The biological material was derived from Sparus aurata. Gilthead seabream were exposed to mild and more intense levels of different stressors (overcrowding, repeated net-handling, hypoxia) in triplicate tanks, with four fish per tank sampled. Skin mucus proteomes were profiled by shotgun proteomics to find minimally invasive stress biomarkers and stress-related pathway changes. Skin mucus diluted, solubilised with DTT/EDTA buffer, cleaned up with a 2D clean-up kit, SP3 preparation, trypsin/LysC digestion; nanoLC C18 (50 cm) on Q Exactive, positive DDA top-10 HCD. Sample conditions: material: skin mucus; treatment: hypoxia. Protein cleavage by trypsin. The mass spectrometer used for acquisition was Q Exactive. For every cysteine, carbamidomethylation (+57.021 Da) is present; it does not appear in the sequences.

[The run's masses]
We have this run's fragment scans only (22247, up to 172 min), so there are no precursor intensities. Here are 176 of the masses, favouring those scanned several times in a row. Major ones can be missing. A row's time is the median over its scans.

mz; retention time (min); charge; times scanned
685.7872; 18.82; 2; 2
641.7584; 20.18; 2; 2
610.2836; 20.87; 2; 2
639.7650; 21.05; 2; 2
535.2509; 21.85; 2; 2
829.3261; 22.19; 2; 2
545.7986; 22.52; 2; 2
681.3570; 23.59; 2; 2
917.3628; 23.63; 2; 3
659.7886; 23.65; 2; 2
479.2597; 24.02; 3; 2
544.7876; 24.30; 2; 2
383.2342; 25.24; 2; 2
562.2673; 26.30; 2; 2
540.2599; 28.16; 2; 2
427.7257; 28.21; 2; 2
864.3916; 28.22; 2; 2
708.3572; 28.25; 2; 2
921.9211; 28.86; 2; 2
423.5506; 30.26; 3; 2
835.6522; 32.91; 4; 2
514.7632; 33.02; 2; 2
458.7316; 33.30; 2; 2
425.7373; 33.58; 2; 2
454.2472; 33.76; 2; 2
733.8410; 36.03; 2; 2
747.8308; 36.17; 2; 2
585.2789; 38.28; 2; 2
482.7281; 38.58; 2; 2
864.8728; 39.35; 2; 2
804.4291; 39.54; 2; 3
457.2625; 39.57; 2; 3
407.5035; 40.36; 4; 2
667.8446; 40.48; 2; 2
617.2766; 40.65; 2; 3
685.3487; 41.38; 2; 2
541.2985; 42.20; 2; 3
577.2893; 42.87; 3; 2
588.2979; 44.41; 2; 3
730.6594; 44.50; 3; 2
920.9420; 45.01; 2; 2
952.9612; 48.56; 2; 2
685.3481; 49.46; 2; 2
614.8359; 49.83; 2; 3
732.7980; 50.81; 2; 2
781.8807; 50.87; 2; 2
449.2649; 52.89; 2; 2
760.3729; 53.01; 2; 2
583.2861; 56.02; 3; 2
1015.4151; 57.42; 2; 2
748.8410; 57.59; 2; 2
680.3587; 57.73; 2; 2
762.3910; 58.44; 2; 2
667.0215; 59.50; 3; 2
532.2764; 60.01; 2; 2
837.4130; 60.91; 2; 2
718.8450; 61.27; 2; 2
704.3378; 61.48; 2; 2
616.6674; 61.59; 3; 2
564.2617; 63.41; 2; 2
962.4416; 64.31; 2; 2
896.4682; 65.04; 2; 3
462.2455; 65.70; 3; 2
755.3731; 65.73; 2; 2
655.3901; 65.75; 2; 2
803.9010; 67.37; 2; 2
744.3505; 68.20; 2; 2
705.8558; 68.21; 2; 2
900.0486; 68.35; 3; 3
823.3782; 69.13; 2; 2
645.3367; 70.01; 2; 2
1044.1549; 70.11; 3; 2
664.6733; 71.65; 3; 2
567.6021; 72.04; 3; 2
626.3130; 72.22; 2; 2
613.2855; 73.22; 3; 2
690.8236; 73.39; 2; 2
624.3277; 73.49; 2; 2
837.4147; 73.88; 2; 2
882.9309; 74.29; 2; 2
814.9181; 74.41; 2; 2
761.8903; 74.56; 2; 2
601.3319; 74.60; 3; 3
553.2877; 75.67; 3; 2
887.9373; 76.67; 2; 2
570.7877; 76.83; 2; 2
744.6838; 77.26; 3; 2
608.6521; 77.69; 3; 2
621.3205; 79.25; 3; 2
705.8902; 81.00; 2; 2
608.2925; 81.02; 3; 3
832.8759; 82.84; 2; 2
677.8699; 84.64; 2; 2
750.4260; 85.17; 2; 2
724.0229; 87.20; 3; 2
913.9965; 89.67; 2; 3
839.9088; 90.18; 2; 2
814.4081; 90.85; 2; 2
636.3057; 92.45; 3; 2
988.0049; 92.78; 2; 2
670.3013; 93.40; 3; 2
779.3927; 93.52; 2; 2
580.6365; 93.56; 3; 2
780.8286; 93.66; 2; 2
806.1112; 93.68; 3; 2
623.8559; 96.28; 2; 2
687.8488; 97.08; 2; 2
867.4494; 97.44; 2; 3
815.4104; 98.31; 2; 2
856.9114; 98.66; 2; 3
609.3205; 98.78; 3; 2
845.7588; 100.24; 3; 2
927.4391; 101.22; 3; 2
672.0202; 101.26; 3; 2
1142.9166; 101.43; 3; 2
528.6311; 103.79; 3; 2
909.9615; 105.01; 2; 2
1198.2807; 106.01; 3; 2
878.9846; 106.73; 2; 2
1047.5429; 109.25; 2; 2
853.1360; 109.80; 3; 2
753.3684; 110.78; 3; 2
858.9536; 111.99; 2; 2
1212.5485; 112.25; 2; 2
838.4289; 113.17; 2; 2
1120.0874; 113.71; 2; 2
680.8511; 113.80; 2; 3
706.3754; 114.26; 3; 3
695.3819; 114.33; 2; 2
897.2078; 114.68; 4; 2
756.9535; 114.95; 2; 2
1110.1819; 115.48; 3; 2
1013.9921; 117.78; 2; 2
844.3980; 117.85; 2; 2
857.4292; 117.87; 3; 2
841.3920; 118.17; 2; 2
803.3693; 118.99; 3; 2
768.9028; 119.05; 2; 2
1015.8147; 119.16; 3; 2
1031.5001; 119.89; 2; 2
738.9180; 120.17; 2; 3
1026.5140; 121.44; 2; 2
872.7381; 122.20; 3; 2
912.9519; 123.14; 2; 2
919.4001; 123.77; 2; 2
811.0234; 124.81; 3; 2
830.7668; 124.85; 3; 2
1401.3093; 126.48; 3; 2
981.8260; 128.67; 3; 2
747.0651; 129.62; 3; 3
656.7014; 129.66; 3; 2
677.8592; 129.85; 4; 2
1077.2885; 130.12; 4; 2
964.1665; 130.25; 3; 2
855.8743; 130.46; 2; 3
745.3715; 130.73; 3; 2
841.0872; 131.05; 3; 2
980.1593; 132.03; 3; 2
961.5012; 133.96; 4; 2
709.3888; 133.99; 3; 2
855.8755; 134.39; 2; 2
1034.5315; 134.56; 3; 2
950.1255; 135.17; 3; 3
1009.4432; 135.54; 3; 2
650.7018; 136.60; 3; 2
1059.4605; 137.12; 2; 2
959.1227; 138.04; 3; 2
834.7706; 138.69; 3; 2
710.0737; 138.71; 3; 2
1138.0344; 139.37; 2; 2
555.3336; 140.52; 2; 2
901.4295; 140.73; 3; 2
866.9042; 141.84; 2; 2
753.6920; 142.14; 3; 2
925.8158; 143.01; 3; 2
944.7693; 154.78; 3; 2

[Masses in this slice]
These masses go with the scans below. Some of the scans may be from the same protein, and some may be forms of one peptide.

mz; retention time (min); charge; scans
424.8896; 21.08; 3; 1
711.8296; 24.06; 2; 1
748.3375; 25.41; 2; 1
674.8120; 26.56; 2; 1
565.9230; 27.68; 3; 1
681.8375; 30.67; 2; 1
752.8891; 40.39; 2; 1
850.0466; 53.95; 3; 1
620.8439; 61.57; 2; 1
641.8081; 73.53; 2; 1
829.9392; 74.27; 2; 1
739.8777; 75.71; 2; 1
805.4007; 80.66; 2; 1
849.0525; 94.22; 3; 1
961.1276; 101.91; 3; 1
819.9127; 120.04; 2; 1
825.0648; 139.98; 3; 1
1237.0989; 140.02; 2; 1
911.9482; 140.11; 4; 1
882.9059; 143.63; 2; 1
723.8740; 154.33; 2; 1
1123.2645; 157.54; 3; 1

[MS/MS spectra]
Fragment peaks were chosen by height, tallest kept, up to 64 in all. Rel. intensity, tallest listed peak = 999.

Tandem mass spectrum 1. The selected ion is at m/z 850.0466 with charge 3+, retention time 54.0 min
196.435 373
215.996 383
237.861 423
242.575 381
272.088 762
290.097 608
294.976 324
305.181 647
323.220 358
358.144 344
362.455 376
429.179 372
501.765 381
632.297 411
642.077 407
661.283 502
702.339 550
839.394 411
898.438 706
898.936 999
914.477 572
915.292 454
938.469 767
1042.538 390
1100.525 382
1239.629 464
Plausible peptides:
  DSSMSSSAPMEAQTTVVHNPADGTK 0.90
Source protein: calcium/calmodulin-dependent protein kinase (camk2g2, A0A671XRV2)
Annotated peaks:
272.088 → b3-H2O
290.097 → b3
305.181 → y3
358.144 → internal PME
429.179 → internal APME
702.339 → y7
839.394 → y8
898.438 → y17^2
898.936 → y17^2+i
938.469 → y9
1239.629 → y12

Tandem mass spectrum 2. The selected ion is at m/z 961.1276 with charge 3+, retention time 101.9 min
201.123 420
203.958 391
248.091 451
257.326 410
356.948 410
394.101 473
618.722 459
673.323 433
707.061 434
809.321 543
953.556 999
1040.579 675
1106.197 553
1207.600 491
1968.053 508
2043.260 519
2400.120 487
Plausible peptides:
  LSGAGVDDPAQQEDNWSASPINQVVQR 0.60
Source protein: RNA binding motif protein 33 (RBM33, A0A671VY49), if the peptide is right
Annotated peaks:
201.123 → b2
953.556 → y8
1040.579 → y9

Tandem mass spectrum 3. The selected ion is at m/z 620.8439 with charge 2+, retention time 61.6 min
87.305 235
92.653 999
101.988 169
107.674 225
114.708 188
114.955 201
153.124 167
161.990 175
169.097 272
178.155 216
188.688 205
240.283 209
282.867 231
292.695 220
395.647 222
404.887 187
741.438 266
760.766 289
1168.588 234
Plausible peptides:
  APPHPLTPGPTR 0.60
Source protein: Mucin-5AC-like (LOC115592478, A0A671UJX7), if the peptide is right
Annotated peaks:
169.097 → b2
741.438 → y7

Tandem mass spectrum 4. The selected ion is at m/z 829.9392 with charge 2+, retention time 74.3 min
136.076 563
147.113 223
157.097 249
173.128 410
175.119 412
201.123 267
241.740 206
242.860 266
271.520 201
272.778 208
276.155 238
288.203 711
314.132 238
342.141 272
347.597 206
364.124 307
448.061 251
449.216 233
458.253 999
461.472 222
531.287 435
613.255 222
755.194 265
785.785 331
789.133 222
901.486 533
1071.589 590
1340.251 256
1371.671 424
Plausible peptides: no peptide assigned

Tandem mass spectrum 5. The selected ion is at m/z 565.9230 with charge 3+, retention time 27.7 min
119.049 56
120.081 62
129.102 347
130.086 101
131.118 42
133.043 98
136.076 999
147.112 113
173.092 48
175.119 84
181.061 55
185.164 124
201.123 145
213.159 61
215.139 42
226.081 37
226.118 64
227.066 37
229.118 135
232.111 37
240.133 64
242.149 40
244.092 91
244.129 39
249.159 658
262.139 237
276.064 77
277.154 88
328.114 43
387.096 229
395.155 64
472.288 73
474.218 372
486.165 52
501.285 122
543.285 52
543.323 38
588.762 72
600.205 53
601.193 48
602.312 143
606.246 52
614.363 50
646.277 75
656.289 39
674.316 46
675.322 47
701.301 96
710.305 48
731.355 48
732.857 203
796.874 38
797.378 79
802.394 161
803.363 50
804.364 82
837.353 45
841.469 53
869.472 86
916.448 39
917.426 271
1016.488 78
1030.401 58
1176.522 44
Plausible peptides:
  YIQDCVDAEKPDDK 0.99
Source protein: Plakophilin 1b (PKP1, A0A671YUV4)
Annotated peaks:
129.102 → y1-H2O
130.086 → y1-NH3
133.043 → C(cam) immonium
136.076 → Y immonium
147.112 → y1
242.149 → internal IQ
244.092 → internal QD
244.129 → y2-H2O
249.159 → a2
262.139 → y2
276.064 → internal DC
277.154 → b2
328.114 → internal PDD
474.218 → y4
588.762 → y10^2
602.312 → y5
646.277 → y11^2
701.301 → y12-H2O^2
710.305 → y12^2
731.355 → y6
802.394 → y7
917.426 → y8
1016.488 → y9
1176.522 → y10

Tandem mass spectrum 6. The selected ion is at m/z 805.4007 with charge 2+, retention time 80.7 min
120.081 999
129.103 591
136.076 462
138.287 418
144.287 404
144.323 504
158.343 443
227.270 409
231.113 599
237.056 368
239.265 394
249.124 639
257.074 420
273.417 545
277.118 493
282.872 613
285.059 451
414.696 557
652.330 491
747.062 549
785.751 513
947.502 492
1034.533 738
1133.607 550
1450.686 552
Plausible peptides:
  EFEAVSSGTEVDLVK 0.90
Source protein: Complement component 5 (c5, A0A671TKG8)
Annotated peaks:
120.081 → F immonium
129.103 → y1-H2O
249.124 → a2
277.118 → b2
947.502 → y9
1034.533 → y10
1133.607 → y11

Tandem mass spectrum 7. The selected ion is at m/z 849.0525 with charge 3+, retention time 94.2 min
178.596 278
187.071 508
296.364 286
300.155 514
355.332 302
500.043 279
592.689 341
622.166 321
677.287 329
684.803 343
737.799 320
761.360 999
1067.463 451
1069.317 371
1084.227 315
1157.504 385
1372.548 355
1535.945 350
Plausible peptides:
  GEILGCFGLTEPNHGSDPAGMETR 0.60
Source protein: a variant or close relative of Glutaryl-CoA dehydrogenase, mitochondrial (GCDH, A0A671XQ71), if the peptide is right
Annotated peaks:
187.071 → b2
300.155 → b3
684.803 → y13^2
761.360 → y7
1157.504 → y11

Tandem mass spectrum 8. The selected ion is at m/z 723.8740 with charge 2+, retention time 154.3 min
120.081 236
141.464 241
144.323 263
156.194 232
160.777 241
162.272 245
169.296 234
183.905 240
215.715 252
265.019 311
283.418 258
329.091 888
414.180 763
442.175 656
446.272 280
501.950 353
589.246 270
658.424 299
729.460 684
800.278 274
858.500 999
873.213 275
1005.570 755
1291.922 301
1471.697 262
Plausible peptides:
  CAN[-17.0265]IFEALVGTLR 0.75
Source protein: Costars family protein ABRACL (ABRACL, A0A671VU70), if the peptide is right
Annotated peaks:
120.081 → F immonium
329.091 → b3
414.180 → a4
442.175 → b4
446.272 → y4
589.246 → b5
658.424 → y6
729.460 → y7
858.500 → y8
1005.570 → y9

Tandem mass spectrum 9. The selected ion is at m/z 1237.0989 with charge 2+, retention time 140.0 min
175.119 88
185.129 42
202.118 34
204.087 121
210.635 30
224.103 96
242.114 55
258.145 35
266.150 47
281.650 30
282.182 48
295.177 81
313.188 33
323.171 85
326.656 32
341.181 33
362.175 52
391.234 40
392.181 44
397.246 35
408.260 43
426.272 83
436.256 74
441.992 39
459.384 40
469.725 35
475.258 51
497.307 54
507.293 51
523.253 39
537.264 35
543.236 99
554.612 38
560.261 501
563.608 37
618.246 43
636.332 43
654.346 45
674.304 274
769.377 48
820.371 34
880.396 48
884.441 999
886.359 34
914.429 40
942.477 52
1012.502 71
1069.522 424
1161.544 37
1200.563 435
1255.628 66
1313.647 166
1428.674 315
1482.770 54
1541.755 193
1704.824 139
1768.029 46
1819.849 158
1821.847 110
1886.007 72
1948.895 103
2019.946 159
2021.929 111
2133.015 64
Plausible peptides:
  GPSVLAEDYLDIMGQPINPQCR 0.99
Source protein: Vacuolar proton pump subunit B (atp6v1ba, A0A671UXZ1)
Annotated peaks:
175.119 → y1
185.129 → internal LA
224.103 → b3-H2O
242.114 → b3
313.188 → a4
323.171 → b4-H2O
341.181 → b4
392.181 → internal DYL
397.246 → internal PSVL
436.256 → b5-H2O
507.293 → b6-H2O
543.236 → y4-NH3
560.261 → y4
636.332 → b7-H2O
654.346 → b7
674.304 → y5
769.377 → b8
884.441 → y7
914.429 → b9-H2O
1012.502 → y8
1069.522 → y9
1200.563 → y10
1255.628 → b12-H2O
1313.647 → y11
1428.674 → y12
1541.755 → y13
1704.824 → y14
1819.849 → y15
1948.895 → y16
2019.946 → y17
2133.015 → y18

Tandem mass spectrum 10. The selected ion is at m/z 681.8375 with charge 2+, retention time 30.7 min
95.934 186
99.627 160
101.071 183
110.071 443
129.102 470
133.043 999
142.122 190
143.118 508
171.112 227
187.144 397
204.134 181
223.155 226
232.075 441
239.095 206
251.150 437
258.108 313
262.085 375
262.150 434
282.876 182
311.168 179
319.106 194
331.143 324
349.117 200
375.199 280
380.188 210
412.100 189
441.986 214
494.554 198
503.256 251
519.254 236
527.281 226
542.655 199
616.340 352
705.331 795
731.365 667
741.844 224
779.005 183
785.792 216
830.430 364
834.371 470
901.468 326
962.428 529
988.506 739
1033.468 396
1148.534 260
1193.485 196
Plausible peptides:
  ITCSAVDIQNNK 0.99
Source protein: Complement component 5 (c5, A0A671TKG8)
Annotated peaks:
101.071 → Q immonium
129.102 → y1-H2O
133.043 → C(cam) immonium
187.144 → a2
319.106 → internal CSA
349.117 → internal TCS
375.199 → y3
503.256 → y4
616.340 → y5
731.365 → y6
830.430 → y7
901.468 → y8
988.506 → y9
1148.534 → y10
Likely co-fragmented peptide: VACAQEWQESR/2 at m/z 682.31, with b2 171.112, y2 262.150, b3 331.143, y4 519.254, y5 705.331, y6 834.371, y7 962.428, y8 1033.468

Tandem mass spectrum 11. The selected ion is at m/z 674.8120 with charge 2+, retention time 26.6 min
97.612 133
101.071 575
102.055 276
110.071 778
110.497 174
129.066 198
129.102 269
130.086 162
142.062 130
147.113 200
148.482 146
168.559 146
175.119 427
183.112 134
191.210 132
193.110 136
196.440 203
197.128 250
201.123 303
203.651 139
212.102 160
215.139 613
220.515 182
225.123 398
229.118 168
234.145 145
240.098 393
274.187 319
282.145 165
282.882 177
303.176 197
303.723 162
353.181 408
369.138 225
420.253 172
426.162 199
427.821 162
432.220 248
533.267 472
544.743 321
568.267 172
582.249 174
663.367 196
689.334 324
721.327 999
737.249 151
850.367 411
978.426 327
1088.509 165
Plausible peptides:
  ELQQEGMTEAGR 0.99
Source protein: Hexose-6-phosphate dehydrogenase/glucose 1-dehydrogenase (H6PD, A0A671WC99)
Annotated peaks:
101.071 → Q immonium
102.055 → a1
175.119 → y1
215.139 → a2
225.123 → b2-H2O
303.176 → y3
353.181 → b3-H2O
432.220 → y4
533.267 → y5
544.743 → y10-H2O^2
721.327 → y7
850.367 → y8
978.426 → y9

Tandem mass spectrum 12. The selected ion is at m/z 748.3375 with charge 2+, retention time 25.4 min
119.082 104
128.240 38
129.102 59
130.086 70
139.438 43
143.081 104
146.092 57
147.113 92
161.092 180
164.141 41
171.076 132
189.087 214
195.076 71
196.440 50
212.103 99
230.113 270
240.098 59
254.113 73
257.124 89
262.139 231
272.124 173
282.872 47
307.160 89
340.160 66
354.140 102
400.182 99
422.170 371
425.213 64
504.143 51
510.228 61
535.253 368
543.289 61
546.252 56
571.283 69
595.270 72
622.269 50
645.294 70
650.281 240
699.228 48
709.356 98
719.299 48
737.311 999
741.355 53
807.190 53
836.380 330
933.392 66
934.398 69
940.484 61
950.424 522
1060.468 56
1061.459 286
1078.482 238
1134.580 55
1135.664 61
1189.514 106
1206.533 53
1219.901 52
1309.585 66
Plausible peptides:
  KYGPPQTCEQCK 0.90
Source protein: Protein FAM76B (FAM76B, A0A671VK56)
Annotated peaks:
129.102 → y1-H2O
130.086 → y1-NH3
147.113 → y1
543.289 → b5
595.270 → b10^2
1061.459 → b9
1189.514 → b10

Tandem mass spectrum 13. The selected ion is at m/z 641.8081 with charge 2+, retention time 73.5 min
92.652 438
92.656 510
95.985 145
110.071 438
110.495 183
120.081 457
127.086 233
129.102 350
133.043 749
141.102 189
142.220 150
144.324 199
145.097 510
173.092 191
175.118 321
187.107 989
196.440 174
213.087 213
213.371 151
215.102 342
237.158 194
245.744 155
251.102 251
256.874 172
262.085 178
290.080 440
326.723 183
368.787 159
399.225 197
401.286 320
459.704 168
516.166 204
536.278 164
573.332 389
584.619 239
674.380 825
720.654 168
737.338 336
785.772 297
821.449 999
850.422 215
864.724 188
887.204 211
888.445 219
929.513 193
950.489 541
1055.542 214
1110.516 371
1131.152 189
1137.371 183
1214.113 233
Plausible peptides:
  TACEFTGDILR 0.99
Source protein: Vacuolar proton pump subunit B (atp6v1ba, A0A671UXZ1)
Annotated peaks:
120.081 → F immonium
133.043 → C(cam) immonium
145.097 → a2
173.092 → b2
175.118 → y1
399.225 → internal GDIL
401.286 → y3
573.332 → y5
674.380 → y6
821.449 → y7
950.489 → y8
1110.516 → y9

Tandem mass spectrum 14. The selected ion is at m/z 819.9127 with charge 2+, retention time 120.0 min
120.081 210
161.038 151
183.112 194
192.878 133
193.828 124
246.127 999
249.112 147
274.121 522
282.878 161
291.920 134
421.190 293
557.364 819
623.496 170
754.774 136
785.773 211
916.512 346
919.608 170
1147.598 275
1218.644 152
Plausible peptides:
  CLFASGSPFDPVTLK 0.90
Source protein: Malic enzyme (ME2, A0A671UBY2)
Annotated peaks:
120.081 → F immonium
246.127 → a2
274.121 → b2
421.190 → b3
557.364 → y5
916.512 → y8
1147.598 → y11
1218.644 → y12

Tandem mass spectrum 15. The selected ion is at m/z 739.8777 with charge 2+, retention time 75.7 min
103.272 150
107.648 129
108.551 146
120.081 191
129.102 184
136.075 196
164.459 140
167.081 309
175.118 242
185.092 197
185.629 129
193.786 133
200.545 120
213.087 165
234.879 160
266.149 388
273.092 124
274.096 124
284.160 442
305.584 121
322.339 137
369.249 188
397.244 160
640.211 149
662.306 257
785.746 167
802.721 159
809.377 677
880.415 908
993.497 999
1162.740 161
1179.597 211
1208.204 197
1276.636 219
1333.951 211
Plausible peptides:
  TTPSVIAFTAEGER 0.99
Source protein: Stress-70 protein, mitochondrial (HSPA9, A0A671VRA1)
Annotated peaks:
120.081 → F immonium
175.118 → y1
185.092 → b2-H2O
266.149 → internal PSV-H2O
284.160 → internal PSV
397.244 → internal PSVI
662.306 → y6
809.377 → y7
880.415 → y8
993.497 → y9
1179.597 → y11

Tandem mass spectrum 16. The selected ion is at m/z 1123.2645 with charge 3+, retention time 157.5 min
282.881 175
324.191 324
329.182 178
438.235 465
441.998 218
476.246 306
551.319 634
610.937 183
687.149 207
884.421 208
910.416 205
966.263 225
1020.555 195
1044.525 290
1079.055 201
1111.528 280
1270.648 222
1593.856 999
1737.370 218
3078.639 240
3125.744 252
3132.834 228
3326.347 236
Plausible peptides:
  [-17.0265]-QLVNLPAGSAEAALDEVLPLIQVYQYLETAR 0.60
Source protein: Complement component 5 (c5, A0A671TKG8), if the peptide is right
Annotated peaks:
324.191 → b3
438.235 → b4
476.246 → y4
551.319 → b5
1270.648 → y10
1593.856 → y13

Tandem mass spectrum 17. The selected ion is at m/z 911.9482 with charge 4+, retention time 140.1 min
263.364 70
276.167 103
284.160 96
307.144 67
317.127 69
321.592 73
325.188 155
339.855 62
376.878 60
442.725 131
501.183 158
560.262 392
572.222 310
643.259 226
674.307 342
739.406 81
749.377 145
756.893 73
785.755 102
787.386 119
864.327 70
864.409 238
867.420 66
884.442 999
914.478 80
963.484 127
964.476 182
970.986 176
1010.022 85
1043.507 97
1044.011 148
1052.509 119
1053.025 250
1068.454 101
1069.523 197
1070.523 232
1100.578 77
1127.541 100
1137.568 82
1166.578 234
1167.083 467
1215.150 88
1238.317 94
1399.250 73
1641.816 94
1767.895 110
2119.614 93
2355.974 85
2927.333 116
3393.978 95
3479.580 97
Against scan 9, this peptide measures about 1171.58 Da heavier. The peaks in common include scan 9's y4, y5, y7 and y9.
Plausible peptides:
  VFN[+0.9840]GSGKPIDRGPSVLAEDYLDIMGQPINPQCR 0.70
Source protein: Vacuolar proton pump subunit B (atp6v1ba, A0A671UXZ1), if the peptide is right
Annotated peaks:
284.160 → internal PSV
317.127 → internal MGQ
325.188 → internal PIN
442.725 → y7^2
560.262 → y4
674.307 → y5
756.893 → b15^2
787.386 → y6
867.420 → y7-NH3
884.442 → y7
970.986 → b19^2
1043.507 → b20-H2O^2
1044.011 → b20-NH3^2
1069.523 → y9
1070.523 → y9+i
1166.578 → b22^2
1167.083 → b22^2+i

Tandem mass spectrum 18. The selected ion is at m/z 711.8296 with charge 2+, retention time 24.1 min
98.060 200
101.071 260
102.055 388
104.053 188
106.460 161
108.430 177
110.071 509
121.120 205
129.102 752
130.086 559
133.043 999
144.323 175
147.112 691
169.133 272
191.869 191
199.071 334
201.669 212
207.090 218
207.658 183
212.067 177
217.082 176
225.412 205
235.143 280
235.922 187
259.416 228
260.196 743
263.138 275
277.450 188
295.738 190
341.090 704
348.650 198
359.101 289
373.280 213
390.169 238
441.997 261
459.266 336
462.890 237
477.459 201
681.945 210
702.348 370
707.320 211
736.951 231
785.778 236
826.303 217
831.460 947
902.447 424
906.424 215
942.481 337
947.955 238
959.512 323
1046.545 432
Plausible peptides:
  ESCSQSNQELIK 0.99
Source protein: Golgi-associated, gamma adaptin ear containing, ARF binding protein 1 (GGA1, A0A671XJN3)
Annotated peaks:
101.071 → Q immonium
102.055 → a1
129.102 → y1-H2O
130.086 → y1-NH3
133.043 → C(cam) immonium
147.112 → y1
199.071 → b2-H2O
217.082 → b2
260.196 → y2
359.101 → b3-H2O
373.280 → y3
831.460 → y7
942.481 → y8-NH3
959.512 → y8
1046.545 → y9

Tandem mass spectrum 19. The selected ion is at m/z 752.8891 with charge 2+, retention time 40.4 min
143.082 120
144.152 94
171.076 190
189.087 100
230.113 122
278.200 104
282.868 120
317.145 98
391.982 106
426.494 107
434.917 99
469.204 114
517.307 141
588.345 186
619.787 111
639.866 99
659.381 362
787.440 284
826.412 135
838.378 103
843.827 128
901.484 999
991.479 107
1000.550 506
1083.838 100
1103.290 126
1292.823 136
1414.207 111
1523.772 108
Plausible peptides:
  STSTQVNQAASAALR 0.99
Source protein: Plakophilin 1b (PKP1, A0A671YUV4)
Annotated peaks:
143.082 → internal AA
171.076 → b2-H2O
189.087 → b2
230.113 → internal TQ
317.145 → internal STQ
517.307 → y5
588.345 → y6
659.381 → y7
787.440 → y8
901.484 → y9
1000.550 → y10

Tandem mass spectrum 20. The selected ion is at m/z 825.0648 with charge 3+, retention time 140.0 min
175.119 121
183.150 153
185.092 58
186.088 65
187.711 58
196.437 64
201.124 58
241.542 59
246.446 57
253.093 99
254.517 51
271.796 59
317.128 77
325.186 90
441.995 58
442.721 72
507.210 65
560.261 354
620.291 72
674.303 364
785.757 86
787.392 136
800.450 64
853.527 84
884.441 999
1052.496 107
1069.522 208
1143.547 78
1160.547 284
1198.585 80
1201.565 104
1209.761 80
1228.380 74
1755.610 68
The same neutral mass as scan 9, in a different charge state and at about the same time. Recurring here: scan 9's y1, y4, y5, y7 and y9.
Plausible peptides:
  GPSVLAEDYLDIMGQPINPQCR 0.90
Source protein: Vacuolar proton pump subunit B (atp6v1ba, A0A671UXZ1)
Annotated peaks:
175.119 → y1
185.092 → internal PS
186.088 → internal GQ
317.128 → internal MGQ
325.186 → internal PIN
442.721 → y7^2
507.210 → internal DYLD
560.261 → y4
674.303 → y5
787.392 → y6
884.441 → y7
1052.496 → y9-NH3
1069.522 → y9
1160.547 → b11

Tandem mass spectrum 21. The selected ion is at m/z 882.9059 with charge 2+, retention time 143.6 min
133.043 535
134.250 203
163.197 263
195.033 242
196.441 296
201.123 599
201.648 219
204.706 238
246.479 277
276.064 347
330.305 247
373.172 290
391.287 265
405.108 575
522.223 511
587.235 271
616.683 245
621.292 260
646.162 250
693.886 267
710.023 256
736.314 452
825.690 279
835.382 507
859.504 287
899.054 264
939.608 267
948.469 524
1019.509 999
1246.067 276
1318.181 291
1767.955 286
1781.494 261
Plausible peptides:
  DLCDELALVDVMEDK 0.90
Source protein: L-lactate dehydrogenase (LDHA, A0A671XTK9)
Annotated peaks:
133.043 → C(cam) immonium
201.123 → a2
373.172 → y3-H2O
405.108 → internal CDE
522.223 → y4
621.292 → y5
736.314 → y6
835.382 → y7
948.469 → y8
1019.509 → y9

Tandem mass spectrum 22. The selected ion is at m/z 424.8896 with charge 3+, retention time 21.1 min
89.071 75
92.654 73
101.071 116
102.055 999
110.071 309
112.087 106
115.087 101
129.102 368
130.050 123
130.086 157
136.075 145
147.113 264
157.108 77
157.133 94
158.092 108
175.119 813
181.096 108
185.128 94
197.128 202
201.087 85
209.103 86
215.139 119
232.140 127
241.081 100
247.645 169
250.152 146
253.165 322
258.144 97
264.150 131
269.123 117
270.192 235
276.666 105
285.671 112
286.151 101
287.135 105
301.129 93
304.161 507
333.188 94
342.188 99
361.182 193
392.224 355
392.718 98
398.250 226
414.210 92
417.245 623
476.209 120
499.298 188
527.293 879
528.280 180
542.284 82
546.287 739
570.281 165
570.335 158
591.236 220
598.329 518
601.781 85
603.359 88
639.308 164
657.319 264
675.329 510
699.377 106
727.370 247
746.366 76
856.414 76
Plausible peptides:
  LAQEREELER 0.80
  LAQREEELER 0.15
These differ by one swap of neighbours.
Source protein: Immunoglobulin superfamily, member 9a (igsf9a, A0A671UXF3), if the peptide is right
Annotated peaks (top candidate):
101.071 → Q immonium
102.055 → E immonium
112.087 → R-NH3 immonium
157.108 → y1-H2O
157.133 → a2
158.092 → y1-NH3
175.119 → y1
185.128 → b2
286.151 → y2-H2O
287.135 → y2-NH3
304.161 → y2
414.210 → internal QER
417.245 → y3
528.280 → y4-H2O
546.287 → y4
570.335 → a5
598.329 → b5
657.319 → y5-H2O
675.329 → y5
699.377 → a6
727.370 → b6
856.414 → b7

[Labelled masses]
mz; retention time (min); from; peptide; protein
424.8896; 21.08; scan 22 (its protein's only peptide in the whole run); LAQEREELER (uncertain); igsf9a, if the peptide is right (rests on one peptide)
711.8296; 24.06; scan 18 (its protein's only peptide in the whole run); ESCSQSNQELIK; GGA1 (rests on one peptide)
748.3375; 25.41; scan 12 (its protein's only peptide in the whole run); KYGPPQTCEQCK; FAM76B (rests on one peptide)
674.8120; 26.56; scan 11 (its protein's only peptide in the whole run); ELQQEGMTEAGR; H6PD (rests on one peptide)
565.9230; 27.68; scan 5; YIQDCVDAEKPDDK; PKP1
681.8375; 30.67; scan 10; ITCSAVDIQNNK; Complement component 5 (A0A671TKG8)
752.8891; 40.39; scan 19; STSTQVNQAASAALR; PKP1
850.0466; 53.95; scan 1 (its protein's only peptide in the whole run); DSSMSSSAPMEAQTTVVHNPADGTK; camk2g2 (rests on one peptide)
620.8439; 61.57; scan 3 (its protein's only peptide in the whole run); APPHPLTPGPTR (uncertain); Mucin-5AC-like (A0A671UJX7), if the peptide is right (rests on one peptide)
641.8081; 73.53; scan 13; TACEFTGDILR; atp6v1ba
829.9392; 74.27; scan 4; unknown; -
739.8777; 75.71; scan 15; TTPSVIAFTAEGER; HSPA9
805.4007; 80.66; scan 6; EFEAVSSGTEVDLVK; Complement component 5 (A0A671TKG8)
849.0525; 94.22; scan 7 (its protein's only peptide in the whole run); GEILGCFGLTEPNHGSDPAGMETR (uncertain); a variant or close relative of GCDH, if the peptide is right (rests on one peptide)
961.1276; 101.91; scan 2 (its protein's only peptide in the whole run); LSGAGVDDPAQQEDNWSASPINQVVQR (uncertain); RBM33, if the peptide is right (rests on one peptide)
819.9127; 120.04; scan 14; CLFASGSPFDPVTLK; ME2
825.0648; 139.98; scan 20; GPSVLAEDYLDIMGQPINPQCR; atp6v1ba
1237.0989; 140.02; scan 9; GPSVLAEDYLDIMGQPINPQCR; atp6v1ba
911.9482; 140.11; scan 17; VFN[+0.9840]GSGKPIDRGPSVLAEDYLDIMGQPINPQCR (uncertain); atp6v1ba, if the peptide is right
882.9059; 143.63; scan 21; DLCDELALVDVMEDK; LDHA
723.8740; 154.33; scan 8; CAN[-17.0265]IFEALVGTLR (uncertain); ABRACL, if the peptide is right
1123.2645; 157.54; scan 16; [-17.0265]-QLVNLPAGSAEAALDEVLPLIQVYQYLETAR (uncertain); Complement component 5 (A0A671TKG8), if the peptide is right

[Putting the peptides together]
- Scans 5 and 19: 2 peptides of Plakophilin 1b (PKP1, A0A671YUV4). These scans cover residues 327-341 and 459-472 of its 754 residues.
- Scans 6 and 10: 2 peptides of Complement component 5 (c5, A0A671TKG8). These scans cover residues 1600-1614 and 1616-1627 of its 1691 residues. Scan 16 may belong here too.
- Scans 9, 13 and 20: 2 peptides of Vacuolar proton pump subunit B (atp6v1ba, A0A671UXZ1). These scans cover residues 101-111 and 133-154 of its 503 residues. Scan 17 may belong here too.